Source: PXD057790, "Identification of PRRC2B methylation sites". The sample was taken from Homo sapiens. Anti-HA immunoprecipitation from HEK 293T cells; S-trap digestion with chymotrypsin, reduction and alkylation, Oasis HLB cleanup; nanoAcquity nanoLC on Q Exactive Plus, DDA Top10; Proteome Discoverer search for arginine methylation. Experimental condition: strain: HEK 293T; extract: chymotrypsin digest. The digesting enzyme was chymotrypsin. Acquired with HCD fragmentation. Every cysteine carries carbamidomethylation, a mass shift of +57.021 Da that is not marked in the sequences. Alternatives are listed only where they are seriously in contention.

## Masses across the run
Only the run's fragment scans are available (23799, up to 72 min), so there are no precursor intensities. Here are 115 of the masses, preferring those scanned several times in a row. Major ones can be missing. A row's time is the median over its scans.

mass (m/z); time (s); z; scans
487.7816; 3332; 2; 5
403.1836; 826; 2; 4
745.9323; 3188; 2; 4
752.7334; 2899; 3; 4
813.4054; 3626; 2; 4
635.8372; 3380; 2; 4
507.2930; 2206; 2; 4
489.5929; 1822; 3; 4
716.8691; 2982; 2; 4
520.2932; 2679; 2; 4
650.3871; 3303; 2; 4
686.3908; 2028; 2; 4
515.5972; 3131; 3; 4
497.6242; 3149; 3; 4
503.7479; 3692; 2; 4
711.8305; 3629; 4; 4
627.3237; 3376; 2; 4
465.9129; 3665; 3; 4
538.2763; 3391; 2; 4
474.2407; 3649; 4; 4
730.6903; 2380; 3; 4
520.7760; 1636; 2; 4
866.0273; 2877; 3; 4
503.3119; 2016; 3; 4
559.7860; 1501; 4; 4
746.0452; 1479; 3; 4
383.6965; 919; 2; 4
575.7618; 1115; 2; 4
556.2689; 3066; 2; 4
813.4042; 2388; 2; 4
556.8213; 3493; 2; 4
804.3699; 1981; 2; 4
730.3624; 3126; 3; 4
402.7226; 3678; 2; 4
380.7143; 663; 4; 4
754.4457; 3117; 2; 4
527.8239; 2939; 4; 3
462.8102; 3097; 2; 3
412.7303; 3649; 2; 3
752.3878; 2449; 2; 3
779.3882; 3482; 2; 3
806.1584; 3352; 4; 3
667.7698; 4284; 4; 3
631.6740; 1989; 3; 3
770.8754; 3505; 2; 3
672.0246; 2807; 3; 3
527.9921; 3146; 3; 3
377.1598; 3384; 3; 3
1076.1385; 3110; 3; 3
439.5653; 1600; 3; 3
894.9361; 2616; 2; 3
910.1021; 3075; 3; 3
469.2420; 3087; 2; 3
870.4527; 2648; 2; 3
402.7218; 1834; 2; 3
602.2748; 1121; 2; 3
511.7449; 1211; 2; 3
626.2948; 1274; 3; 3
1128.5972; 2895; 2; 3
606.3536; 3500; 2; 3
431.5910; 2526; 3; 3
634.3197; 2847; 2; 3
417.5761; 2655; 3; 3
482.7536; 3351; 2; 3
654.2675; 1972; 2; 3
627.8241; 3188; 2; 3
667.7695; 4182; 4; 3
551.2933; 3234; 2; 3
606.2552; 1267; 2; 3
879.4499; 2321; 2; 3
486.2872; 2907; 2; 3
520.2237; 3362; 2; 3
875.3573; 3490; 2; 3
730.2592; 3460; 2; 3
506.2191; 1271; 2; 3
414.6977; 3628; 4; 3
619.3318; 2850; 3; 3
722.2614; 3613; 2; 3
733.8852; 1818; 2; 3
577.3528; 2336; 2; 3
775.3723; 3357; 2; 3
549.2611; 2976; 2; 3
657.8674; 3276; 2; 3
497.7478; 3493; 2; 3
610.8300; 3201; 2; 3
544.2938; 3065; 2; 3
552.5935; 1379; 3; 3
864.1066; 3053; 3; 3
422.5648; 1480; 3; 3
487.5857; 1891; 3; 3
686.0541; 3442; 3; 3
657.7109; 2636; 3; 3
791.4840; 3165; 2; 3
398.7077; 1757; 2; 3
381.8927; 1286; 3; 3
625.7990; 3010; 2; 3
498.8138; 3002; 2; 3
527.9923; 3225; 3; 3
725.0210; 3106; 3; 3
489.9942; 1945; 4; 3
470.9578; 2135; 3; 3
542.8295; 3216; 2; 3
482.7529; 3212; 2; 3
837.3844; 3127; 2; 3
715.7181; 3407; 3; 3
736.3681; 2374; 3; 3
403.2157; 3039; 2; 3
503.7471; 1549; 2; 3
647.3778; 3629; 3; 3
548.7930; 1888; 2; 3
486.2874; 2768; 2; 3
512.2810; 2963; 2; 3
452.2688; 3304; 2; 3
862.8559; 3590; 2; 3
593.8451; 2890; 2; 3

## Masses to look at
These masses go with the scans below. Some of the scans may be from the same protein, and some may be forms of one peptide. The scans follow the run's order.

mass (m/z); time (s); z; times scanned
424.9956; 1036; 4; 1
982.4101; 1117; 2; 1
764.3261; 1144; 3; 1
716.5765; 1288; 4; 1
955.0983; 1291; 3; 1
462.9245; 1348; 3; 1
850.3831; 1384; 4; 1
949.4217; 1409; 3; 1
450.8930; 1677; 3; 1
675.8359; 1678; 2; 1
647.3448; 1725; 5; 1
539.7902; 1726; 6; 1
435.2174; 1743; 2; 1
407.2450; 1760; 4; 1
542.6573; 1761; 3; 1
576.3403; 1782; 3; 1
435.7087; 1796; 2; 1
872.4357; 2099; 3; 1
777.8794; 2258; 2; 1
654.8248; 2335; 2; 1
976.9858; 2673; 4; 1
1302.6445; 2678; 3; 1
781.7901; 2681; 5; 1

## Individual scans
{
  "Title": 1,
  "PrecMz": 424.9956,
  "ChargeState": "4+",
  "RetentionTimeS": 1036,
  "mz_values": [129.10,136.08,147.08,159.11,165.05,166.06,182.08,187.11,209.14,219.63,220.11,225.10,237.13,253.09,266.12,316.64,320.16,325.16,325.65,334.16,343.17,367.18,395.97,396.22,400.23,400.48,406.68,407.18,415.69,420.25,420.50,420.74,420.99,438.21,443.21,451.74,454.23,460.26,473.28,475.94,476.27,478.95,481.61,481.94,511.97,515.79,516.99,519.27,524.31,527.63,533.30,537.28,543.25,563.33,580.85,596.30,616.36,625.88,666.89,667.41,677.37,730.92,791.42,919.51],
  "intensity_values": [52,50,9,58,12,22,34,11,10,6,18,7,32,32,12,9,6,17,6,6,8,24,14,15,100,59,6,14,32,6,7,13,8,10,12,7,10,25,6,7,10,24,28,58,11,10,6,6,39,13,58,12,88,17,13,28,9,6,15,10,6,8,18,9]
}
Peptide: VHQTAIKKNNPRKY (99%)
From: Y-box-binding protein 1 (YBX1, P67809) (or a close relative)
Matched peaks:
| m/z | ion |
|---|---|
| 400.23 | y13++++ |
| 400.48 | y13++++ iso1 |
| 533.30 | y13+++ |
| 136.08 | immonium Y |
| 524.31 | y8++ |
| 182.08 | y1+ |
| 237.13 | b2+ |
| 460.26 | y7++ |
| 791.42 | y6+ |
| 563.33 | y4+ |
| 666.89 | y11++ |
| 580.85 | y9++ |
| 420.74 | p-NH3++++ |
| 537.28 | b5+ |
| 209.14 | a2+ |
| 515.79 | y8-NH3++ |
| 438.21 | int HQTA |
| 919.51 | y7+ |
| 147.08 | y2-NH3++ |
| 616.36 | y10++ |
| 420.99 | p-NH3++++ iso1 |
| 730.92 | y12++ |
| 451.74 | y7-NH3++ |
| 677.37 | y5+ |
| 519.27 | b5-H2O+ |

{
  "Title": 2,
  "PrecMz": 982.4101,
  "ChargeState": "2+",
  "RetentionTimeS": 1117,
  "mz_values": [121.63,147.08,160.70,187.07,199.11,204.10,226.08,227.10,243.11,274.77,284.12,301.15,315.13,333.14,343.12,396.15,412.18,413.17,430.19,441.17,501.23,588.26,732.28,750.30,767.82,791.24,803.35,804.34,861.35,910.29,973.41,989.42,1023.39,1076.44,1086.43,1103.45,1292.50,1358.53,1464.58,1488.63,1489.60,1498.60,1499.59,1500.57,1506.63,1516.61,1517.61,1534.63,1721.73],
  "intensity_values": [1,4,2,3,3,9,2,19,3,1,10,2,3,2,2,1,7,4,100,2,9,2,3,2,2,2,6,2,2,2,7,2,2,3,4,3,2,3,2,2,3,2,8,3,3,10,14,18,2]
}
Peptide: QNSESGEKNEGSESAPEGQ (99%)
From: Y-box-binding protein 1 (YBX1, P67809)
Matched peaks:
| m/z | ion |
|---|---|
| 430.19 | y4+ |
| 227.10 | int PE |
| 1534.63 | b15+ |
| 1517.61 | b15-NH3+ |
| 1516.61 | b15-H2O+ |
| 284.12 | int PEG |
| 204.10 | y2+ |
| 501.23 | y5+ |
| 412.18 | y4-H2O+ |
| 973.41 | p-H2O++ |
| 413.17 | y4-NH3+ |
| 147.08 | y1+ |
| 1086.43 | b10-NH3+ |
| 199.11 | int PE-CO |
| 1103.45 | b10+ |
| 187.07 | y2-NH3+ |
| 1358.53 | b13-H2O+ |
| 732.28 | b7+ |
| 1506.63 | a15+ |
| 315.13 | y3-H2O+ |
| 243.11 | b2+ |
| 1721.73 | y17+ |
| 1488.63 | y15-NH3+ |
| 588.26 | y6+ |
| 804.34 | y8+ |
| 861.35 | y9+ |
| 226.08 | b2-NH3+ |
| 333.14 | y3+ |
| 767.82 | b15++ |
| 441.17 | b4-H2O+ |

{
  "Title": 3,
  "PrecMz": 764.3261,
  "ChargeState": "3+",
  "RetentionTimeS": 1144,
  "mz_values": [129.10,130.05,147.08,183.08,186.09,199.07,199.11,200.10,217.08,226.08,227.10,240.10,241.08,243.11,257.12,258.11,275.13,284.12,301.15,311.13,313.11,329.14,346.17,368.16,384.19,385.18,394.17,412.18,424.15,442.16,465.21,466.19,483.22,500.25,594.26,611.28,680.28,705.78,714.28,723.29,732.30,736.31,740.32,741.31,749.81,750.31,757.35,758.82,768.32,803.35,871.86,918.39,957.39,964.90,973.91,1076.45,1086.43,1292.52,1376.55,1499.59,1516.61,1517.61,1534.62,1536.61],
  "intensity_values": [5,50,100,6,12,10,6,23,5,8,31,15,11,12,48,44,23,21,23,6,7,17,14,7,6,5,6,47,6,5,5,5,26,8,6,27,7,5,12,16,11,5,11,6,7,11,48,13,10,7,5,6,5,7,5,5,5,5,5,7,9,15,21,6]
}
Compared with scan 2, this peptide measures about 327.15 Da heavier. Shared peaks include that scan's b2+, b15+ and y1+. Shifted by that mass: scan 2's y4+ to 757.35 (y7+ here).
Peptide: QNSESGEKNEGSESAPEGQAQQ (90%)
From: Y-box-binding protein 1 (YBX1, P67809)
Matched peaks:
| m/z | ion |
|---|---|
| 147.08 | y1+ |
| 130.05 | y1-NH3+ |
| 757.35 | y7+ |
| 257.12 | y2-H2O+ |
| 412.18 | int PEGQ |
| 258.11 | y2-NH3+ |
| 227.10 | int PE |
| 611.28 | int PEGQAQ |
| 483.22 | int PEGQA |
| 275.13 | y2+ |
| 200.10 | int QA |
| 1534.62 | b15+ |
| 284.12 | int PEG |
| 329.14 | y3-NH3+ |
| 723.29 | b14-H2O++ |
| 1517.61 | b15-NH3+ |
| 346.17 | y3+ |
| 758.82 | b15-H2O++ |
| 186.09 | int GQ |
| 243.11 | b2+ |
| 732.30 | b14++ |
| 740.32 | y7-NH3+ |
| 199.07 | int SE-H2O |
| 1516.61 | b15-H2O+ |
| 226.08 | b2-NH3+ |
| 313.11 | b3-NH3+ |
| 964.90 | b19-NH3++ |
| 199.11 | int PE-CO |
| 871.86 | b17-H2O++ |
| 1376.55 | b13+ |
| 957.39 | b9-NH3+ |
| 217.08 | int SE |
| 385.18 | int GQAQ |
| 1086.43 | b10-NH3+ |

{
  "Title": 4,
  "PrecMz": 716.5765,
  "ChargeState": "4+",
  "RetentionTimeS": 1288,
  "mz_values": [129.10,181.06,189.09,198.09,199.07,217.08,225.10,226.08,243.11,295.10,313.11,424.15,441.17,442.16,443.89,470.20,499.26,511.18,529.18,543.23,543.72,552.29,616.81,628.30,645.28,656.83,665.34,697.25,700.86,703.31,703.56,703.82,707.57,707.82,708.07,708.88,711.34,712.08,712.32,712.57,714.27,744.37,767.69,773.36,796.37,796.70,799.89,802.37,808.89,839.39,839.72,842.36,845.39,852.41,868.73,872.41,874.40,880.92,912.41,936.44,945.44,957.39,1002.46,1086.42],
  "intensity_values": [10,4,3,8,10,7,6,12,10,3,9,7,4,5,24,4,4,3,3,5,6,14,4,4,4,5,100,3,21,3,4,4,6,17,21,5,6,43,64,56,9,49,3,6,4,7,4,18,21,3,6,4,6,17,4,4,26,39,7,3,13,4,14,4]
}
Peptide: QNSESGEKNEGSESAPEGQAQQRRPY (99%)
From: Y-box-binding protein 1 (YBX1, P67809)
Matched peaks:
| m/z | ion |
|---|---|
| 665.34 | y11++ |
| 712.32 | p-NH3++++ |
| 712.57 | p-NH3++++ iso1 |
| 744.37 | y13++ |
| 712.08 | p-H2O++++ |
| 880.92 | y16++ |
| 874.40 | y24+++ |
| 443.89 | y11+++ |
| 700.86 | y12++ |
| 808.89 | y14++ |
| 802.37 | y22+++ |
| 852.41 | y15++ |
| 1002.46 | y18++ |
| 552.29 | y9++ |
| 945.44 | y17++ |
| 226.08 | b2-NH3+ |
| 243.11 | b2+ |
| 199.07 | int SE-H2O |
| 714.27 | b7-H2O+ |
| 313.11 | b3-NH3+ |
| 217.08 | int SE |
| 912.41 | y25+++ |
| 711.34 | y19+++ |
| 845.39 | y23+++ |
| 773.36 | y21+++ |
| 543.72 | b10-NH3++ |
| 225.10 | b2-H2O+ |
| 442.16 | b4-NH3+ |
| 543.23 | b10-H2O++ |
| 656.83 | y11-NH3++ |
| 616.81 | y10++ |
| 957.39 | b9-NH3+ |
| 441.17 | b4-H2O+ |
| 842.36 | b8-H2O+ |
| 872.41 | y16-NH3++ |
| 799.89 | y14-H2O++ |
| 936.44 | y17-H2O++ |
| 189.09 | int SE-CO |

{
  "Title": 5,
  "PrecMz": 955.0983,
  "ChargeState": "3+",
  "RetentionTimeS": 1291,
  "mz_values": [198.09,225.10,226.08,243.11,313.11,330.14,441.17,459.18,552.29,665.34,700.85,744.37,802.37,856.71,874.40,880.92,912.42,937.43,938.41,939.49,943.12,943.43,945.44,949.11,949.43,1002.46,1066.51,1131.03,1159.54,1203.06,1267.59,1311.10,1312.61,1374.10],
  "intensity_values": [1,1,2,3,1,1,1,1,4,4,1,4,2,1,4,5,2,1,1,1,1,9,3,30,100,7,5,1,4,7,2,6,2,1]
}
Same neutral mass as scan 4, in a different charge state and at about the same time. Shared peaks include that scan's y11++, y12++, y13++, y16++, y17++, y18++, y24+++ and y25+++.
Peptide: QNSESGEKNEGSESAPEGQAQQRRPY (99%)
From: Y-box-binding protein 1 (YBX1, P67809)
Matched peaks:
| m/z | ion |
|---|---|
| 949.43 | p-NH3+++ |
| 1203.06 | y22++ |
| 1002.46 | y18++ |
| 1311.10 | y24++ |
| 880.92 | y16++ |
| 1066.51 | y19++ |
| 665.34 | y11++ |
| 552.29 | y9++ |
| 1159.54 | y21++ |
| 874.40 | y24+++ |
| 744.37 | y13++ |
| 243.11 | b2+ |
| 945.44 | y17++ |
| 912.42 | y25+++ |
| 1267.59 | y23++ |
| 226.08 | b2-NH3+ |
| 313.11 | b3-NH3+ |
| 700.85 | y12++ |
| 459.18 | b4+ |
| 225.10 | b2-H2O+ |
| 1131.03 | y20++ |
| 441.17 | b4-H2O+ |
| 330.14 | b3+ |

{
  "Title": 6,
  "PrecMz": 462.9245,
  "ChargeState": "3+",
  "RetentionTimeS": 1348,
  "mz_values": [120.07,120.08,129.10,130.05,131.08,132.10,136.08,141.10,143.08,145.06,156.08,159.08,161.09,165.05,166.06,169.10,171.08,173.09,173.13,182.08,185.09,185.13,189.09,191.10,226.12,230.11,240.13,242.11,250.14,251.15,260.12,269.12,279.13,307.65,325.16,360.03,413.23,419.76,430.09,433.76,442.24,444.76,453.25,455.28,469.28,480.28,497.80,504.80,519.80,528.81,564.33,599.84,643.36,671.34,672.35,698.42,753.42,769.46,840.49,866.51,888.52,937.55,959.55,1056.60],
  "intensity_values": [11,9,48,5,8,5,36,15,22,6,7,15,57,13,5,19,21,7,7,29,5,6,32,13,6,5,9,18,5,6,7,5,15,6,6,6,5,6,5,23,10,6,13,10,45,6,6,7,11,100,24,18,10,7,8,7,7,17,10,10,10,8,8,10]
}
Peptide: TSAAPAGGDKKVIAT (99%)
From: Y-box-binding protein 1 (YBX1, P67809)
Matched peaks:
| m/z | ion |
|---|---|
| 528.81 | y11++ |
| 161.09 | a2+ |
| 189.09 | b2+ |
| 564.33 | y12++ |
| 143.08 | int AA |
| 171.08 | b2-H2O+ |
| 169.10 | int AP |
| 599.84 | y13++ |
| 242.11 | b3-H2O+ |
| 141.10 | int AP-CO |
| 159.08 | int SA |
| 191.10 | y2+ |
| 519.80 | y11-H2O++ |
| 120.07 | y1+ |
| 1056.60 | y11+ |
| 643.36 | y14++ |
| 888.52 | y9+ |
| 240.13 | int AAP |
| 131.08 | int SA-CO |
| 959.55 | y10+ |
| 173.09 | y2-H2O+ |
| 260.12 | b3+ |
| 185.13 | int IA |
| 444.76 | y9++ |
| 226.12 | int PAG |
| 480.28 | y10++ |
| 230.11 | int SAA |

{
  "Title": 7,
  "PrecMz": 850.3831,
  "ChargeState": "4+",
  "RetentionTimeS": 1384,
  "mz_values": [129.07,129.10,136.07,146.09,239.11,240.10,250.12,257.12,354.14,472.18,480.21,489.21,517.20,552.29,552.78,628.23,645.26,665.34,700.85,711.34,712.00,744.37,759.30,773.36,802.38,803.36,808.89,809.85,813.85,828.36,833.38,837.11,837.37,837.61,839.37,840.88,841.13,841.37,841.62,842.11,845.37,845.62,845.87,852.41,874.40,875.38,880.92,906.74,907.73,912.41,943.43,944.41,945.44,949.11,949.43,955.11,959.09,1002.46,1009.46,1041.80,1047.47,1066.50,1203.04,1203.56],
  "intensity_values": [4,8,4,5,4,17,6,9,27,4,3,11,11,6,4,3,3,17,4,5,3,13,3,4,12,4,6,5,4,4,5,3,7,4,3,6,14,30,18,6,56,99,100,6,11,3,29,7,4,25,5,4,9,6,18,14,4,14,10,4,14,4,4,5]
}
Peptide: QQNYQNSESGEKNEGSESAPEGQAQQRRPY via the M+2 peak (98%)
From: Y-box-binding protein 1 (YBX1, P67809)
Matched peaks:
| m/z | ion |
|---|---|
| 845.87 | p-NH3++++ iso1 |
| 845.62 | p-NH3++++ |
| 845.37 | p-H2O++++ |
| 880.92 | y16++ |
| 354.14 | b3-NH3+ |
| 912.41 | y25+++ |
| 240.10 | b2-NH3+ |
| 665.34 | y11++ |
| 1002.46 | y18++ |
| 955.11 | y26+++ |
| 1047.47 | y28+++ |
| 744.37 | y13++ |
| 802.38 | y22+++ |
| 517.20 | b4-NH3+ |
| 874.40 | y24+++ |
| 1009.46 | y27+++ |
| 945.44 | y17++ |
| 257.12 | b2+ |
| 852.41 | y15++ |
| 552.29 | y9++ |
| 808.89 | y14++ |
| 711.34 | y19+++ |
| 809.85 | b14-H2O++ |
| 239.11 | b2-H2O+ |
| 773.36 | y21+++ |
| 700.85 | y12++ |
| 136.07 | immonium Y |
| 1066.50 | y19++ |
| 759.30 | b6-NH3+ |
| 645.26 | b5-NH3+ |

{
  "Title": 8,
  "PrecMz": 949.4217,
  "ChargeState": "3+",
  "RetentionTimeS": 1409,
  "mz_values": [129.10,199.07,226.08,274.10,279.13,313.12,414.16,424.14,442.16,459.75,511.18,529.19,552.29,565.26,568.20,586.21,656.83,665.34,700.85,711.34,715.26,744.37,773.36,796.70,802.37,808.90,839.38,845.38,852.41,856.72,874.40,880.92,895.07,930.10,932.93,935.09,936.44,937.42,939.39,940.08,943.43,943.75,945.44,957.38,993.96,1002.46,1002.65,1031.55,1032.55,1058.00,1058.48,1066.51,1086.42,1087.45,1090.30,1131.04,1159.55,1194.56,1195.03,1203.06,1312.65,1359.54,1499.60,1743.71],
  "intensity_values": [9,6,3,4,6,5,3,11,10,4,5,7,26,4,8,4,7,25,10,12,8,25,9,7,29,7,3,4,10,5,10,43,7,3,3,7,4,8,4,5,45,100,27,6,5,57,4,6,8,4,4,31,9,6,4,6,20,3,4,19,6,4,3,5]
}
Compared with scan 5, the neutral mass is about 17.03 Da lighter. Shared peaks include that scan's y16++, y17++, y18++, y19++, y20++, y21++, y22++ and y24+++. Shifted by that mass: scan 5's b2+ to 226.08, b3+ to 313.12, b4+ to 442.16.
Peptide: [Gln->pyro-Glu]-QNSESGEKNEGSESAPEGQAQQRRPY (99%)
From: Y-box-binding protein 1 (YBX1, P67809)
Matched peaks:
| m/z | ion |
|---|---|
| 943.75 | p-NH3+++ |
| 1002.46 | y18++ |
| 943.43 | p-H2O+++ |
| 880.92 | y16++ |
| 1066.51 | y19++ |
| 945.44 | y17++ |
| 552.29 | y9++ |
| 665.34 | y11++ |
| 744.37 | y13++ |
| 1159.55 | y21++ |
| 1203.06 | y22++ |
| 424.14 | b4-H2O+ |
| 700.85 | y12++ |
| 442.16 | b4+ |
| 874.40 | y24+++ |
| 852.41 | y15++ |
| 1086.42 | b10+ |
| 715.26 | b7+ |
| 568.20 | b6-H2O+ |
| 656.83 | y11-NH3++ |
| 808.90 | y14++ |
| 529.19 | b5+ |
| 1131.04 | y20++ |
| 957.38 | b9+ |
| 279.13 | y2+ |
| 1312.65 | y11-NH3+ |
| 511.18 | b5-H2O+ |
| 993.96 | y18-NH3++ |
| 313.12 | b3+ |
| 1743.71 | b17+ |
| 936.44 | y17-H2O++ |
| 1058.00 | y19-NH3++ |
| 1359.54 | b13+ |
| 939.39 | b9-H2O+ |
| 845.38 | y23+++ |
| 459.75 | y7++ |
| 586.21 | b6+ |
| 274.10 | int ESG |
| 414.16 | a4+ |
| 226.08 | b2+ |
| 1499.60 | b15-H2O+ |
| 1194.56 | y22-NH3++ |

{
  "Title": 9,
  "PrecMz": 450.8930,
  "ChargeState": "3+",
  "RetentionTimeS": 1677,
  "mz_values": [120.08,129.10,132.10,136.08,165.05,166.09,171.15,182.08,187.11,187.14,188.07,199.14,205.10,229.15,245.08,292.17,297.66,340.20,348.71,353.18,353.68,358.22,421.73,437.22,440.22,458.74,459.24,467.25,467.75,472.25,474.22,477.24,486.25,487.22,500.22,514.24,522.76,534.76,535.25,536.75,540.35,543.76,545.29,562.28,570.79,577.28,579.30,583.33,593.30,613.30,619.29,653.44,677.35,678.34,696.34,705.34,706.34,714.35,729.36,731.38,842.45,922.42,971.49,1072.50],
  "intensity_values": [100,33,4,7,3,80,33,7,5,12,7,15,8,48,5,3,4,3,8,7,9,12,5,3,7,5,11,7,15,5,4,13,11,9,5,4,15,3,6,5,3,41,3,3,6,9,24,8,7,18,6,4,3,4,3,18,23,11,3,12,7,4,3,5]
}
Peptide: INRNDTKEDVF (99%)
From: Y-box-binding protein 1 (YBX1, P67809) (or a close relative)
Matched peaks:
| m/z | ion |
|---|---|
| 120.08 | immonium F |
| 166.09 | y1+ |
| 543.76 | b9++ |
| 613.30 | b5+ |
| 477.24 | b8-H2O++ |
| 486.25 | b8++ |
| 714.35 | b6+ |
| 842.45 | b7+ |
| 593.30 | b10++ |
| 619.29 | y10++ |
| 535.25 | b9-NH3++ |
| 245.08 | int ED |
| 421.73 | b7++ |
| 500.22 | int NRND |
| 474.22 | int DTKE |
| 971.49 | b8+ |
| 562.28 | y9++ |
| 534.76 | b9-H2O++ |
| 696.34 | b6-H2O+ |

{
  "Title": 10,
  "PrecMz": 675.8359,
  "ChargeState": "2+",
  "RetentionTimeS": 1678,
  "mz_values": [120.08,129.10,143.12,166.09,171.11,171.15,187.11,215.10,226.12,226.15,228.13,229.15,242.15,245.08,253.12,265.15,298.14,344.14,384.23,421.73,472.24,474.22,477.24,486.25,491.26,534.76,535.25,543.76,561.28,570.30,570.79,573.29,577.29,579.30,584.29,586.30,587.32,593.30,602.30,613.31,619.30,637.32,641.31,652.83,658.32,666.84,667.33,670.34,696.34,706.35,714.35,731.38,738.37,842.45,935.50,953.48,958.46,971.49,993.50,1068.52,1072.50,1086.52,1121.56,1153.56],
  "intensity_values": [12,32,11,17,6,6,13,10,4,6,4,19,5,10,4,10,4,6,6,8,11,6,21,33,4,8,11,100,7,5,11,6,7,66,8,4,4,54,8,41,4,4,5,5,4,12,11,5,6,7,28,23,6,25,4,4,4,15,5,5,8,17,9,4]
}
The same neutral mass as scan 9, in a different charge state and at about the same time. Shared peaks include scan 9's b7+, b7++, b8+, b8++, b9++, b10++, y1+ and y10++.
Peptide: INRNDTKEDVF (99%)
From: Y-box-binding protein 1 (YBX1, P67809) (or a close relative)
Matched peaks:
| m/z | ion |
|---|---|
| 543.76 | b9++ |
| 593.30 | b10++ |
| 613.31 | b5+ |
| 486.25 | b8++ |
| 714.35 | b6+ |
| 842.45 | b7+ |
| 477.24 | b8-H2O++ |
| 166.09 | y1+ |
| 1086.52 | b9+ |
| 971.49 | b8+ |
| 187.11 | int DV-CO |
| 120.08 | immonium F |
| 472.24 | int KEDV |
| 535.25 | b9-NH3++ |
| 265.15 | y2+ |
| 245.08 | int ED |
| 215.10 | int DV |
| 534.76 | b9-H2O++ |
| 584.29 | b10-H2O++ |
| 421.73 | b7++ |
| 474.22 | int DTKE |
| 738.37 | y6+ |
| 384.23 | b3+ |
| 696.34 | b6-H2O+ |
| 344.14 | int EDV |
| 1068.52 | b9-H2O+ |
| 637.32 | y5+ |
| 228.13 | b2+ |
| 619.30 | y10++ |
| 953.48 | b8-H2O+ |

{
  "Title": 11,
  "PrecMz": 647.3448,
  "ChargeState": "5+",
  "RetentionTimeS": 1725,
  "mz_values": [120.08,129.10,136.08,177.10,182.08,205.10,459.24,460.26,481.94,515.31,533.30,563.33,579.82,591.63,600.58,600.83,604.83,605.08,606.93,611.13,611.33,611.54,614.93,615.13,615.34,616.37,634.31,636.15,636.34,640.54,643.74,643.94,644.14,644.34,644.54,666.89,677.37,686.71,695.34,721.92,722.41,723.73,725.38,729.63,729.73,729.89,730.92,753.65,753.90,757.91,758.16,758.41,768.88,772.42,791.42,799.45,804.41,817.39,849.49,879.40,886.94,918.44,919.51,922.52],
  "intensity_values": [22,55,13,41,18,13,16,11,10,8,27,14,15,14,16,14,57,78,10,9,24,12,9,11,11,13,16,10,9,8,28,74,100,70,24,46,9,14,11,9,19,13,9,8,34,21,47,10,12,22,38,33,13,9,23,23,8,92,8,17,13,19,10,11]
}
Relative to scan 1, the neutral mass is about 1535.73 Da heavier. Recurring here: scan 1's y5+, y6+, y7+, y7++, y10++, y11++, y12++ and y13+++.
Peptide: GFINRNDTKEDVFVHQTAIKKNNPRKY (99%)
From: Y-box-binding protein 1 (YBX1, P67809) (or a close relative)
Matched peaks:
| m/z | ion |
|---|---|
| 644.14 | p-NH3^5 iso1 |
| 817.39 | b7+ |
| 643.94 | p-NH3^5 |
| 644.34 | p-NH3^5 iso2 |
| 730.92 | y12++ |
| 666.89 | y11++ |
| 177.10 | a2+ |
| 729.73 | y18+++ |
| 643.74 | p-H2O^5 |
| 533.30 | y13+++ |
| 644.54 | p-NH3^5 iso3 |
| 799.45 | y13++ |
| 791.42 | y6+ |
| 120.08 | immonium F |
| 722.41 | y12-NH3++ |
| 918.44 | b8+ |
| 182.08 | y1+ |
| 634.31 | b16+++ |
| 686.71 | y17+++ |
| 563.33 | y4+ |
| 591.63 | b15+++ |
| 886.94 | b15++ |
| 136.08 | immonium Y |
| 768.88 | b13++ |
| 205.10 | b2+ |
| 616.37 | y10++ |
| 460.26 | y7++ |
| 695.34 | b12++ |
| 922.52 | y15++ |
| 615.34 | y15+++ |
| 919.51 | y7+ |
| 677.37 | y5+ |
| 772.42 | y19+++ |

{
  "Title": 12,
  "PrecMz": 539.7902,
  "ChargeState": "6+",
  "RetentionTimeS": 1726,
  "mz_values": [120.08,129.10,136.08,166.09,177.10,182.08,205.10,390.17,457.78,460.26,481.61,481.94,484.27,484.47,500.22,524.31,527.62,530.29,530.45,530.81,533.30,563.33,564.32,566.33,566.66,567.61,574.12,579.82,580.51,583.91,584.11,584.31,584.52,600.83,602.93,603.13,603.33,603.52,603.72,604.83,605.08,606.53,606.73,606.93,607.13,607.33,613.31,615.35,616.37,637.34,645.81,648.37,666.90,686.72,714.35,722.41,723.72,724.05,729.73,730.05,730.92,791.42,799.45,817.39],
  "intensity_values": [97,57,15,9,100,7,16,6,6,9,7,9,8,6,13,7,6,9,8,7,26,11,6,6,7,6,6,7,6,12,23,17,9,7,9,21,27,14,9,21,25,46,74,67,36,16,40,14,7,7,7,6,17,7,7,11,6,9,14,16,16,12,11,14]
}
Peptide: GFINRNDTKEDVFVHQTAIKKNNPRKY via the M+1 peak (99%)
From: Y-box-binding protein 1 (YBX1, P67809) (or a close relative)
Matched peaks:
| m/z | ion |
|---|---|
| 177.10 | a2+ |
| 120.08 | immonium F |
| 533.30 | y13+++ |
| 666.90 | y11++ |
| 205.10 | b2+ |
| 730.92 | y12++ |
| 136.08 | immonium Y |
| 729.73 | y18+++ |
| 615.35 | y15+++ |
| 817.39 | b7+ |
| 500.22 | int NRND |
| 791.42 | y6+ |
| 799.45 | y13++ |
| 563.33 | y4+ |
| 722.41 | y12-NH3++ |
| 460.26 | y7++ |
| 524.31 | y8++ |
| 616.37 | y10++ |
| 182.08 | y1+ |
| 645.81 | b11++ |
| 686.72 | y17+++ |
| 566.33 | y14+++ |
| 648.37 | y16+++ |

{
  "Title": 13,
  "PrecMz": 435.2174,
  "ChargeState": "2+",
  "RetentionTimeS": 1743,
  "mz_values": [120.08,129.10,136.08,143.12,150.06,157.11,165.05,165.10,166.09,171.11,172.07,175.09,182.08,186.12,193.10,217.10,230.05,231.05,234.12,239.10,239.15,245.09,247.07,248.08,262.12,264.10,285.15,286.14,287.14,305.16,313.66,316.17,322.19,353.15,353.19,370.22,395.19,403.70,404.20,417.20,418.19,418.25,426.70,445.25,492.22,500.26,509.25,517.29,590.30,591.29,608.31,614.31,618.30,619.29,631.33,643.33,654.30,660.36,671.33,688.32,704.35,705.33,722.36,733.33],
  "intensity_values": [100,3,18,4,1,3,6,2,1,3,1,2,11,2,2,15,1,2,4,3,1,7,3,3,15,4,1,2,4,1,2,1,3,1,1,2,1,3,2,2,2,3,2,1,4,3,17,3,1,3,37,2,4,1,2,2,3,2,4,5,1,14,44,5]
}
Peptide: FNVRNGY (99%)
From: Y-box-binding protein 1 (YBX1, P67809) (or a close relative)
Matched peaks:
| m/z | ion |
|---|---|
| 120.08 | immonium F |
| 722.36 | y6+ |
| 608.31 | y5+ |
| 136.08 | immonium Y |
| 509.25 | y4+ |
| 262.12 | b2+ |
| 705.33 | y6-NH3+ |
| 182.08 | y1+ |
| 245.09 | b2-NH3+ |
| 492.22 | y4-NH3+ |
| 671.33 | b6-NH3+ |
| 234.12 | a2+ |
| 591.29 | y5-NH3+ |
| 517.29 | b4+ |
| 239.10 | y2+ |
| 500.26 | b4-NH3+ |
| 631.33 | b5+ |
| 370.22 | int NVR |
| 426.70 | p-NH3++ |
| 614.31 | b5-NH3+ |
| 353.15 | y3+ |
| 316.17 | b5++ |
| 172.07 | int NG |

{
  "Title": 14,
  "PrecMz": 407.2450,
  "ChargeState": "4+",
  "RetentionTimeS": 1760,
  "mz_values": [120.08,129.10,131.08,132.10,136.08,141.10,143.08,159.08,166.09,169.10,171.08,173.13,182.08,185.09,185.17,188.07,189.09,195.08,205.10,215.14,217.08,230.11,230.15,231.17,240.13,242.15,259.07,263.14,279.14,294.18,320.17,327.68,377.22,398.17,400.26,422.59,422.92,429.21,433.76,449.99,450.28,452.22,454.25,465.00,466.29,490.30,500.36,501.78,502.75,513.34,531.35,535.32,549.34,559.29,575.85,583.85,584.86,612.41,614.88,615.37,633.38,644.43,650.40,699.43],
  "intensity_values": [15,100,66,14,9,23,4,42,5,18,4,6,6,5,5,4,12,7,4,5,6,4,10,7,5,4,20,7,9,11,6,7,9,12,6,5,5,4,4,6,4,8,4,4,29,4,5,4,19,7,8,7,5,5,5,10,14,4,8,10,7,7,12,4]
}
Peptide: SAAPAGGDKKVIATKVL (99%)
From: Y-box-binding protein 1 (YBX1, P67809)
Matched peaks:
| m/z | ion |
|---|---|
| 131.08 | a2+ |
| 159.08 | b2+ |
| 466.29 | y14+++ |
| 132.10 | y1+ |
| 398.17 | int PAGGD |
| 650.40 | y13++ |
| 531.35 | y5+ |
| 614.88 | y12++ |
| 644.43 | y6+ |
| 513.34 | y5-H2O+ |
| 231.17 | y2+ |
| 400.26 | int ATKV |
| 500.36 | y9++ |
| 240.13 | int AAP |
| 230.11 | b3+ |

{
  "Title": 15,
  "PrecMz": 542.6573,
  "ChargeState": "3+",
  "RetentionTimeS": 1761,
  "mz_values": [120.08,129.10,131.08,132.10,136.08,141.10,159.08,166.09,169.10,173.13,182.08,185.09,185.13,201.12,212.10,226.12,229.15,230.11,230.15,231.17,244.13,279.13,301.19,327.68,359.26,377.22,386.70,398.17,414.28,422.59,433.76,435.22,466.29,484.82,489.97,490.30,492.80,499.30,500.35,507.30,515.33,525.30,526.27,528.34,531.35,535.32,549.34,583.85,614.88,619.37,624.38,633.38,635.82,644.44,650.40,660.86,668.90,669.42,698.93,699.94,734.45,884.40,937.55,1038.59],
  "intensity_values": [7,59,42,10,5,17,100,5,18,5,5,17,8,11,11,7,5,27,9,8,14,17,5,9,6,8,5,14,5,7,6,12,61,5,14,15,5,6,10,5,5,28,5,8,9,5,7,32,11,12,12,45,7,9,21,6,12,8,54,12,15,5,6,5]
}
Same neutral mass as scan 14, at another charge and at about the same time. The peaks in common include that scan's y1+, y2+, y5+, y6+, y9++, y12++, y13++ and y14+++.
Peptide: SAAPAGGDKKVIATKVL (99%)
From: Y-box-binding protein 1 (YBX1, P67809)
Matched peaks:
| m/z | ion |
|---|---|
| 159.08 | b2+ |
| 466.29 | y14+++ |
| 698.93 | y14++ |
| 131.08 | a2+ |
| 230.11 | b3+ |
| 650.40 | y13++ |
| 490.30 | y15+++ iso1 |
| 734.45 | y15++ |
| 398.17 | int PAGGD |
| 489.97 | y15+++ |
| 614.88 | y12++ |
| 212.10 | b3-H2O+ |
| 500.35 | y9++ |
| 132.10 | y1+ |
| 644.44 | y6+ |
| 531.35 | y5+ |
| 231.17 | y2+ |
| 226.12 | int PAG |
| 359.26 | y3+ |
| 301.19 | int ATK |

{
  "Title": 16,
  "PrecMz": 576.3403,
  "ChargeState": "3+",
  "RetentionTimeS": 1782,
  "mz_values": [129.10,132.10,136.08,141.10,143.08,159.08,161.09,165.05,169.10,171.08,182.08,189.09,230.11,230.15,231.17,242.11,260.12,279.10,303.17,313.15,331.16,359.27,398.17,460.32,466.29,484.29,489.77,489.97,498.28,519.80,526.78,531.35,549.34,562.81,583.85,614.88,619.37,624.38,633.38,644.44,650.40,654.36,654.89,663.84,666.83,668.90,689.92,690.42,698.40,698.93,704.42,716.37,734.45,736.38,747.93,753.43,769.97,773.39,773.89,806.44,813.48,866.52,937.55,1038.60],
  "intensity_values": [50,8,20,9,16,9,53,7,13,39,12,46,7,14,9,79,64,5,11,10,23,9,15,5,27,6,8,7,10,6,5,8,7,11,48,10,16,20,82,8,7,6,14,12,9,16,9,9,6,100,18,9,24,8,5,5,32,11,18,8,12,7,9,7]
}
Against scan 14, this peptide measures about 101.05 Da heavier. Recurring here: that scan's y1+, y2+, y5+, y6+, y12++ and y13++. Moved by the same mass: that scan's b2+ to 260.12 (b3+ here), b3+ to 331.16 (b4+ here).
Peptide: TSAAPAGGDKKVIATKVL (99%)
From: Y-box-binding protein 1 (YBX1, P67809)
Matched peaks:
| m/z | ion |
|---|---|
| 698.93 | y14++ |
| 242.11 | b3-H2O+ |
| 260.12 | b3+ |
| 161.09 | a2+ |
| 189.09 | b2+ |
| 171.08 | b2-H2O+ |
| 769.97 | y16++ |
| 734.45 | y15++ |
| 331.16 | b4+ |
| 143.08 | int AA |
| 398.17 | int PAGGD |
| 230.15 | int TK |
| 169.10 | int AP |
| 813.48 | y17++ |
| 303.17 | a4+ |
| 614.88 | y12++ |
| 313.15 | b4-H2O+ |
| 690.42 | y14-H2O++ iso1 |
| 141.10 | int AP-CO |
| 359.27 | y3+ |
| 689.92 | y14-H2O++ |
| 231.17 | y2+ |
| 159.08 | int SA |
| 132.10 | y1+ |
| 644.44 | y6+ |
| 531.35 | y5+ |
| 650.40 | y13++ |
| 230.11 | int SAA |
| 489.97 | y15+++ |
| 460.32 | y4+ |

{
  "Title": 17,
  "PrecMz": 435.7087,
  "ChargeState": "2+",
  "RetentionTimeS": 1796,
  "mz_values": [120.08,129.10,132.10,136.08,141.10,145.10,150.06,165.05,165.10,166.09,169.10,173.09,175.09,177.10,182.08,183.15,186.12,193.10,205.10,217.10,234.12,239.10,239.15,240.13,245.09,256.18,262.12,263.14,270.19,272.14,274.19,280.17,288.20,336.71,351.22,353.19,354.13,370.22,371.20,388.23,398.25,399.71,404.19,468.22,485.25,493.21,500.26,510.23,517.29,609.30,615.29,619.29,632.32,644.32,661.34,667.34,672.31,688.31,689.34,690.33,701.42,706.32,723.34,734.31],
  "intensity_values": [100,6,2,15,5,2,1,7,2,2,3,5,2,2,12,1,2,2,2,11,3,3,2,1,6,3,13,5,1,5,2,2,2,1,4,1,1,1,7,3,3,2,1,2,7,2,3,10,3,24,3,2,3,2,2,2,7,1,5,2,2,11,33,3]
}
Against scan 13, the neutral mass is about 0.98 Da heavier. The peaks in common include scan 13's b2+, b4+, y1+ and y2+. Moved by the same mass: scan 13's y3+ to 354.13, y4+ to 510.23, y5+ to 609.30, y6+ to 723.34.
Peptide: FNVRN[Deamidated]GY (99%)
From: Y-box-binding protein 1 (YBX1, P67809) (or a close relative)
Matched peaks:
| m/z | ion |
|---|---|
| 120.08 | immonium F |
| 723.34 | y6+ |
| 609.30 | y5+ |
| 136.08 | immonium Y |
| 262.12 | b2+ |
| 182.08 | y1+ |
| 706.32 | y6-NH3+ |
| 510.23 | y4+ |
| 371.20 | int VRN[Deamidated] |
| 485.25 | int NVRN[Deamidated] |
| 672.31 | b6-NH3+ |
| 245.09 | b2-NH3+ |
| 689.34 | b6+ |
| 272.14 | int RN[Deamidated] |
| 517.29 | b4+ |
| 500.26 | b4-NH3+ |
| 234.12 | a2+ |
| 615.29 | b5-NH3+ |
| 256.18 | int VR |
| 239.10 | y2+ |
| 661.34 | a6+ |
| 493.21 | y4-NH3+ |
| 370.22 | int NVR |
| 354.13 | y3+ |

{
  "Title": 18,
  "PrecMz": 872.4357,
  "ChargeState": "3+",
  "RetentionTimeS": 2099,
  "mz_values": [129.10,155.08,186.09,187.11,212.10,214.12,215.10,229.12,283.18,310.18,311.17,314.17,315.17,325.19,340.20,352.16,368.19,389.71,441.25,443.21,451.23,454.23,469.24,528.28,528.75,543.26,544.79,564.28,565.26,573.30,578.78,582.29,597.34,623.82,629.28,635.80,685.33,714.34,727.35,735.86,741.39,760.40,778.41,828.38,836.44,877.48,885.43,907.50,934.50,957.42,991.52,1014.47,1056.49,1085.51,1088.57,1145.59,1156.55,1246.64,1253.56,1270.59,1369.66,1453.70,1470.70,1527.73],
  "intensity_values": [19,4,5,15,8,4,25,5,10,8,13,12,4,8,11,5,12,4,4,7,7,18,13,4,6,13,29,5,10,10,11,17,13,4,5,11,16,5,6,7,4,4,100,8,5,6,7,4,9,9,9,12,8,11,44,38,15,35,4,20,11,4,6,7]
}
Peptide: DVVEGEKGAEAANVTGPGGVPVQGSKY (99%)
From: Y-box-binding protein 1 (YBX1, P67809)
Matched peaks:
| m/z | ion |
|---|---|
| 778.41 | y7+ |
| 1088.57 | y11+ |
| 1145.59 | y12+ |
| 1246.64 | y13+ |
| 544.79 | y11++ |
| 215.10 | b2+ |
| 1270.59 | b13+ |
| 454.23 | y4+ |
| 582.29 | y5+ |
| 685.33 | b14++ |
| 1156.55 | b12+ |
| 187.11 | a2+ |
| 469.24 | int PVQGS |
| 597.34 | int PVQGSK |
| 311.17 | int PGGV |
| 543.26 | b11++ |
| 1014.47 | b10+ |
| 314.17 | b3+ |
| 578.78 | b12++ |
| 635.80 | b13++ |
| 1085.51 | b11+ |
| 1369.66 | b14+ |
| 573.30 | y12++ |
| 565.26 | y5-NH3+ |
| 934.50 | y9+ |
| 991.52 | y10+ |
| 325.19 | int PVQ |
| 212.10 | int GPG |
| 310.18 | y2+ |
| 443.21 | b4+ |
| 885.43 | b9+ |
| 1527.73 | b16+ |
| 735.86 | b15++ |
| 1470.70 | b15+ |
| 727.35 | b15-NH3++ |
| 877.48 | y8+ |
| 186.09 | int AN |
| 564.28 | y5-H2O+ |
| 629.28 | b6+ |
| 229.12 | int VE |
| 1253.56 | b13-NH3+ |
| 623.82 | y13++ |
| 155.08 | int GP |
| 389.71 | y7++ |
| 315.17 | int GEK |
| 214.12 | int NV |
| 760.40 | y7-H2O+ |

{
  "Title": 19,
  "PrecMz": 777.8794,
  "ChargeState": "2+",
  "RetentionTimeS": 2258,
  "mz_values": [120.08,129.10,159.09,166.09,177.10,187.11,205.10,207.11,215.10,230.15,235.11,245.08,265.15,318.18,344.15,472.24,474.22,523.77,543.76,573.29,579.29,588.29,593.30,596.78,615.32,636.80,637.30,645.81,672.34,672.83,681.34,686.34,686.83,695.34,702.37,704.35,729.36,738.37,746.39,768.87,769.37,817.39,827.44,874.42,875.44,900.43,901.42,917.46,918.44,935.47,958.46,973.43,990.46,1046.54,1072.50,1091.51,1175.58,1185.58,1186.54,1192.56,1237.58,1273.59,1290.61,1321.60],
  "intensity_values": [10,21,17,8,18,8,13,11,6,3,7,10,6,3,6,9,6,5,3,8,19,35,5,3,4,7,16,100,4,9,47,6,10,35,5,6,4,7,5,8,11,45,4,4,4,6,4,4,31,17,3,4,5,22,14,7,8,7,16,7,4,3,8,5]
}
Relative to scan 10, this peptide measures about 204.09 Da heavier. Shared peaks include that scan's y1+, y2+ and y6+. Shifted by that mass, divided by the ion's charge: that scan's b5+ to 817.39 (b7+ here), b6+ to 918.44 (b8+ here), b7+ to 1046.54 (b9+ here), b7++ to 523.77 (b9++ here), b8+ to 1175.58 (b10+ here).
Peptide: GFINRNDTKEDVF (99%)
From: Y-box-binding protein 1 (YBX1, P67809) (or a close relative)
Matched peaks:
| m/z | ion |
|---|---|
| 645.81 | b11++ |
| 817.39 | b7+ |
| 588.29 | b10++ |
| 695.34 | b12++ |
| 918.44 | b8+ |
| 1046.54 | b9+ |
| 579.29 | b10-H2O++ |
| 177.10 | a2+ |
| 637.30 | b11-NH3++ |
| 205.10 | b2+ |
| 769.37 | p-NH3++ |
| 120.08 | immonium F |
| 245.08 | int ED |
| 686.83 | b12-NH3++ |
| 472.24 | int KEDV |
| 1290.61 | b11+ |
| 187.11 | int DV-CO |
| 1175.58 | b10+ |
| 768.87 | p-H2O++ |
| 166.09 | y1+ |
| 636.80 | b11-H2O++ |
| 738.37 | y6+ |
| 474.22 | int DTKE |
| 686.34 | b12-H2O++ |
| 344.15 | int EDV |
| 900.43 | b8-H2O+ |
| 265.15 | y2+ |
| 215.10 | int DV |
| 702.37 | b6+ |
| 523.77 | b9++ |
| 1237.58 | y10+ |
| 901.42 | b8-NH3+ |
| 318.18 | b3+ |
| 230.15 | int TK |
| 1273.59 | b11-NH3+ |
Looks chimeric with: SFETTDESLRSHF (2+, m/z 778.35): b2+ 235.11, y7+ 875.44, y8+ 990.46, y9+ 1091.51, y10+ 1192.56, y11+ 1321.60

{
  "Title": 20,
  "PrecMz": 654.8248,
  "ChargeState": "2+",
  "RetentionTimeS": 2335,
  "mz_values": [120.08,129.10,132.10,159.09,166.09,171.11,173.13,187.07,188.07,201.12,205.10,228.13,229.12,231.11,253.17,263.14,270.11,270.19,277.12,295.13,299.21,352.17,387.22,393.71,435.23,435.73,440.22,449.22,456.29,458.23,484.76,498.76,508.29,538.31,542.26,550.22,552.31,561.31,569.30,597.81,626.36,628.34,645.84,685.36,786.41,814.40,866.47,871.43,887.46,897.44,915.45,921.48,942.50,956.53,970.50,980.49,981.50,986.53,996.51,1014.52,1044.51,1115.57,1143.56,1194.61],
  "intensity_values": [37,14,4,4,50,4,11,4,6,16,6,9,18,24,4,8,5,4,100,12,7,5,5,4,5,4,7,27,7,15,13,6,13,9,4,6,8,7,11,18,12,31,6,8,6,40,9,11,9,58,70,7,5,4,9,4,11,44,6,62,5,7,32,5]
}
Peptide: LRSVGDGETVEF (99%)
From: Y-box-binding protein 1 (YBX1, P67809) (or a close relative)
Matched peaks:
| m/z | ion |
|---|---|
| 277.12 | y2-H2O+ |
| 915.45 | b9+ |
| 1014.52 | b10+ |
| 897.44 | b9-H2O+ |
| 166.09 | y1+ |
| 986.53 | a10+ |
| 814.40 | b8+ |
| 120.08 | immonium F |
| 1143.56 | b11+ |
| 628.34 | b6+ |
| 449.22 | b9-H2O++ |
| 229.12 | int VE |
| 201.12 | int TV |
| 458.23 | b9++ |
| 295.13 | y2+ |
| 173.13 | int TV-CO |
| 887.46 | a9+ |
| 685.36 | b7+ |
| 1115.57 | a11+ |
| 456.29 | b4+ |
| 786.41 | a8+ |
| 996.51 | b10-H2O+ |
| 498.76 | b10-H2O++ |
| 253.17 | b2-NH3+ |
| 187.07 | int GE |
| 270.19 | b2+ |

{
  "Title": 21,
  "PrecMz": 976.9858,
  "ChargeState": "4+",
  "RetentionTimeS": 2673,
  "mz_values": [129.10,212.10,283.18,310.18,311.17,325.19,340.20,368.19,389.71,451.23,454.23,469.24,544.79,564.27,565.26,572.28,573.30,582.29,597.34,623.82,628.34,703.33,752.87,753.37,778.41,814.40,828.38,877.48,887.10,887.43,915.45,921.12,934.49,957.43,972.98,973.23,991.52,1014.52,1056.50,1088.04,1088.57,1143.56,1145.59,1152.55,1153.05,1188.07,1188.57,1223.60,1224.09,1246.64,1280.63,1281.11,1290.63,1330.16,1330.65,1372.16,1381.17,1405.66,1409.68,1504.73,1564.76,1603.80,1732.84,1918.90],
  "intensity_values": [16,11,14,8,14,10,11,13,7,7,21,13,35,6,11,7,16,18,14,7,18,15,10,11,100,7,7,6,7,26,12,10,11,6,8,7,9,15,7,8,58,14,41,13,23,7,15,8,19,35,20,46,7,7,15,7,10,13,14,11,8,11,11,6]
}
Relative to scan 18, the neutral mass is about 1289.63 Da heavier. Recurring here: scan 18's y9+, y10+, y11+, y11++, y12+, y12++, y13+ and y13++. Shifted by that mass, divided by the ion's charge: scan 18's b2+ to 1504.73 (b14+ here), b3+ to 1603.80 (b15+ here), b4+ to 1732.84 (b16+ here), b6+ to 1918.90 (b18+ here), b11++ to 1188.07 (b23++ here).
Peptide: LRSVGDGETVEFDVVEGEKGAEAANVTGPGGVPVQGSKY (99%)
From: Y-box-binding protein 1 (YBX1, P67809)
Matched peaks:
| m/z | ion |
|---|---|
| 778.41 | y7+ |
| 1088.57 | y11+ |
| 1145.59 | y12+ |
| 1246.64 | y13+ |
| 544.79 | y11++ |
| 1153.05 | b22++ iso1 |
| 454.23 | y4+ |
| 628.34 | b6+ |
| 582.29 | y5+ |
| 573.30 | y12++ |
| 1188.57 | b23++ iso1 |
| 703.33 | b13++ |
| 1014.52 | b10+ |
| 1330.65 | b26++ iso1 |
| 1143.56 | b11+ |
| 597.34 | int PVQGSK |
| 311.17 | int PGGV |
| 1152.55 | b22++ |
| 1405.66 | b13+ |
| 469.24 | int PVQGS |
| 915.45 | b9+ |
| 212.10 | int GPG |
| 340.20 | b3-NH3+ |
| 1732.84 | b16+ |
| 934.49 | y9+ |
| 1504.73 | b14+ |
| 1603.80 | b15+ |
| 565.26 | y5-NH3+ |
| 753.37 | b14++ iso1 |
| 325.19 | int PVQ |
| 752.87 | b14++ |
| 991.52 | y10+ |
| 310.18 | y2+ |
| 1372.16 | b27-NH3++ |
| 623.82 | y13++ |
| 887.10 | b26+++ |
| 389.71 | y7++ |
| 1188.07 | b23++ |
| 1290.63 | b12+ |
| 814.40 | b8+ |
| 1330.16 | b26++ |
| 1918.90 | b18+ |
| 877.48 | y8+ |
| 564.27 | y5-H2O+ |

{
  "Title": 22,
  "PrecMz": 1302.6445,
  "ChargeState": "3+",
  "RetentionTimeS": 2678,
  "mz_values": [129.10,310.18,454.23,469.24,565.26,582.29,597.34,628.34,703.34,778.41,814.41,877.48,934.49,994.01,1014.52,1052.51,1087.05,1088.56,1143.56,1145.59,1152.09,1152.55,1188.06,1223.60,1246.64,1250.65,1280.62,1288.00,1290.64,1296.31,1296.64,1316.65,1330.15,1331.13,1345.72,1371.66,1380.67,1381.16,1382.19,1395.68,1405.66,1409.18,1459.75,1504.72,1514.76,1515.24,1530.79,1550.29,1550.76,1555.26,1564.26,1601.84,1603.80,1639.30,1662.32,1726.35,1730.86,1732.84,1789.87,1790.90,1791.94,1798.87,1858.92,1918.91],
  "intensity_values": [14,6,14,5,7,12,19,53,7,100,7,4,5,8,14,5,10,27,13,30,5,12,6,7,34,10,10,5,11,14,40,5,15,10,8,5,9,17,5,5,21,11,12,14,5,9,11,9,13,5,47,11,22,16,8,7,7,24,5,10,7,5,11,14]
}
Peptide: LRSVGDGETVEFDVVEGEKGAEAANVTGPGGVPVQGSKY via the M+1 peak (99%)
From: Y-box-binding protein 1 (YBX1, P67809)
Matched peaks:
| m/z | ion |
|---|---|
| 778.41 | y7+ |
| 628.34 | b6+ |
| 1564.26 | b32++ |
| 1296.64 | p-NH3+++ |
| 1246.64 | y13+ |
| 1145.59 | y12+ |
| 1088.56 | y11+ |
| 1732.84 | b16+ |
| 1603.80 | b15+ |
| 1405.66 | b13+ |
| 597.34 | int PVQGSK |
| 1381.16 | b27++ iso1 |
| 1639.30 | y33++ |
| 1330.15 | b26++ |
| 1296.31 | p-H2O+++ |
| 1918.91 | b18+ |
| 454.23 | y4+ |
| 1504.72 | b14+ |
| 1014.52 | b10+ |
| 1143.56 | b11+ |
| 1152.55 | b22++ |
| 1459.75 | y15+ |
| 582.29 | y5+ |
| 1290.64 | b12+ |
| 1858.92 | y20+ |
| 1409.18 | b28++ |
| 1530.79 | y16+ |
| 1601.84 | y17+ |
| 1087.05 | y23++ |
| 1280.62 | b25++ |
| 1250.65 | y26++ |
| 1380.67 | b27++ |
| 1662.32 | b34++ |
| 994.01 | y21++ |
| 1345.72 | y14+ |
| 565.26 | y5-NH3+ |
| 814.41 | b8+ |
| 1726.35 | b35++ |
| 1730.86 | y18+ |
| 703.34 | b13++ |
| 1223.60 | b24++ |
| 1188.06 | b23++ |
| 310.18 | y2+ |
| 1789.87 | b17+ |
| 1555.26 | b32-H2O++ |
| 1052.51 | b20++ |
| 469.24 | int PVQGS |
| 934.49 | y9+ |
| 1371.66 | b27-H2O++ |
| 877.48 | y8+ |

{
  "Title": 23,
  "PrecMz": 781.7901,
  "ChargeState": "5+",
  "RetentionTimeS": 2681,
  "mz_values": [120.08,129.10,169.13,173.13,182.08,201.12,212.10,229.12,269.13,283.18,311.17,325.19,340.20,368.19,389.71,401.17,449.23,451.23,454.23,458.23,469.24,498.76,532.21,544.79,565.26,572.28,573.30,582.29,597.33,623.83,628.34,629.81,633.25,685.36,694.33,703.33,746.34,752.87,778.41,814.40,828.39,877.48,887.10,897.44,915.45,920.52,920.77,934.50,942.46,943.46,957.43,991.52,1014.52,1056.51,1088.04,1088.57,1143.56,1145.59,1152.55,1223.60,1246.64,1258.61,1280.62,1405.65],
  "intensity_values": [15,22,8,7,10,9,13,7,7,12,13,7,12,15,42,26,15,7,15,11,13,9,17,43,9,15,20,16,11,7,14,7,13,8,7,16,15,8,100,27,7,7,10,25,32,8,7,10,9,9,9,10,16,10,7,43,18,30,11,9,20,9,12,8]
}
The same neutral mass as scan 21, at another charge and at about the same time. The peaks in common include that scan's y9+, y10+, y11+, y11++, y12+, y12++, y13+ and y13++.
Peptide: LRSVGDGETVEFDVVEGEKGAEAANVTGPGGVPVQGSKY (99%)
From: Y-box-binding protein 1 (YBX1, P67809)
Matched peaks:
| m/z | ion |
|---|---|
| 778.41 | y7+ |
| 544.79 | y11++ |
| 1088.57 | y11+ |
| 389.71 | y7++ |
| 915.45 | b9+ |
| 1145.59 | y12+ |
| 814.40 | b8+ |
| 897.44 | b9-H2O+ |
| 573.30 | y12++ |
| 1246.64 | y13+ |
| 1143.56 | b11+ |
| 582.29 | y5+ |
| 703.33 | b13++ |
| 1014.52 | b10+ |
| 454.23 | y4+ |
| 572.28 | b11++ |
| 449.23 | b9-H2O++ |
| 120.08 | immonium F |
| 628.34 | b6+ |
| 212.10 | int GPG |
| 311.17 | int PGGV |
| 469.24 | int PVQGS |
| 340.20 | b3-NH3+ |
| 1280.62 | b25++ |
| 1152.55 | b22++ |
| 458.23 | b9++ |
| 597.33 | int PVQGSK |
| 991.52 | y10+ |
| 934.50 | y9+ |
| 887.10 | b26+++ |
| 182.08 | y1+ |
| 565.26 | y5-NH3+ |
| 201.12 | int TV |
| 498.76 | b10-H2O++ |
| 1223.60 | b24++ |
| 752.87 | b14++ |
| 685.36 | b7+ |
| 1405.65 | b13+ |
| 269.13 | int GPGG |
| 173.13 | int TV-CO |
| 623.83 | y13++ |
| 325.19 | int PVQ |
| 1088.04 | b21++ |
| 229.12 | int VE |
| 694.33 | b13-H2O++ |
| 877.48 | y8+ |

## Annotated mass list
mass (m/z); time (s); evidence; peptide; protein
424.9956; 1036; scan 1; VHQTAIKKNNPRKY; YBX1 (or a close relative)
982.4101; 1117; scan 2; QNSESGEKNEGSESAPEGQ; YBX1
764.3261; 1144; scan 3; QNSESGEKNEGSESAPEGQAQQ; YBX1
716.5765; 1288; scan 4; QNSESGEKNEGSESAPEGQAQQRRPY; YBX1
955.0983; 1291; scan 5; QNSESGEKNEGSESAPEGQAQQRRPY; YBX1
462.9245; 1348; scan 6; TSAAPAGGDKKVIAT; YBX1
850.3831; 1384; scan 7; QQNYQNSESGEKNEGSESAPEGQAQQRRPY via the M+2 peak; YBX1
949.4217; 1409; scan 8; [Gln->pyro-Glu]-QNSESGEKNEGSESAPEGQAQQRRPY; YBX1
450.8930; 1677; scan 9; INRNDTKEDVF; YBX1 (or a close relative)
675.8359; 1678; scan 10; INRNDTKEDVF; YBX1 (or a close relative)
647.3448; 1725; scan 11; GFINRNDTKEDVFVHQTAIKKNNPRKY; YBX1 (or a close relative)
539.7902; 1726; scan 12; GFINRNDTKEDVFVHQTAIKKNNPRKY via the M+1 peak; YBX1 (or a close relative)
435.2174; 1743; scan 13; FNVRNGY; YBX1 (or a close relative)
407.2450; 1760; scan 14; SAAPAGGDKKVIATKVL; YBX1
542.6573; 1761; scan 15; SAAPAGGDKKVIATKVL; YBX1
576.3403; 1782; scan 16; TSAAPAGGDKKVIATKVL; YBX1
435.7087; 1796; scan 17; FNVRN[Deamidated]GY; YBX1 (or a close relative)
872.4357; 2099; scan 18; DVVEGEKGAEAANVTGPGGVPVQGSKY; YBX1
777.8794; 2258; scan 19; GFINRNDTKEDVF; YBX1 (or a close relative)
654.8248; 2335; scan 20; LRSVGDGETVEF; YBX1 (or a close relative)
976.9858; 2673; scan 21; LRSVGDGETVEFDVVEGEKGAEAANVTGPGGVPVQGSKY; YBX1
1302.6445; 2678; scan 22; LRSVGDGETVEFDVVEGEKGAEAANVTGPGGVPVQGSKY via the M+1 peak; YBX1
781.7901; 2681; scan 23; LRSVGDGETVEFDVVEGEKGAEAANVTGPGGVPVQGSKY; YBX1

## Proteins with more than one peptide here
- Scans 1, 2, 3, 4, 5, 6, 7, 8, 9, 10, 11, 12, 13, 14, 15, 16, 17, 18, 19, 20, 21, 22 and 23: 15 peptides of Y-box-binding protein 1 (YBX1, P67809). These scans cover residues 43-60, 66-138 and 159-188 of its 324 residues. 6 of the peptides could also come from a close relative.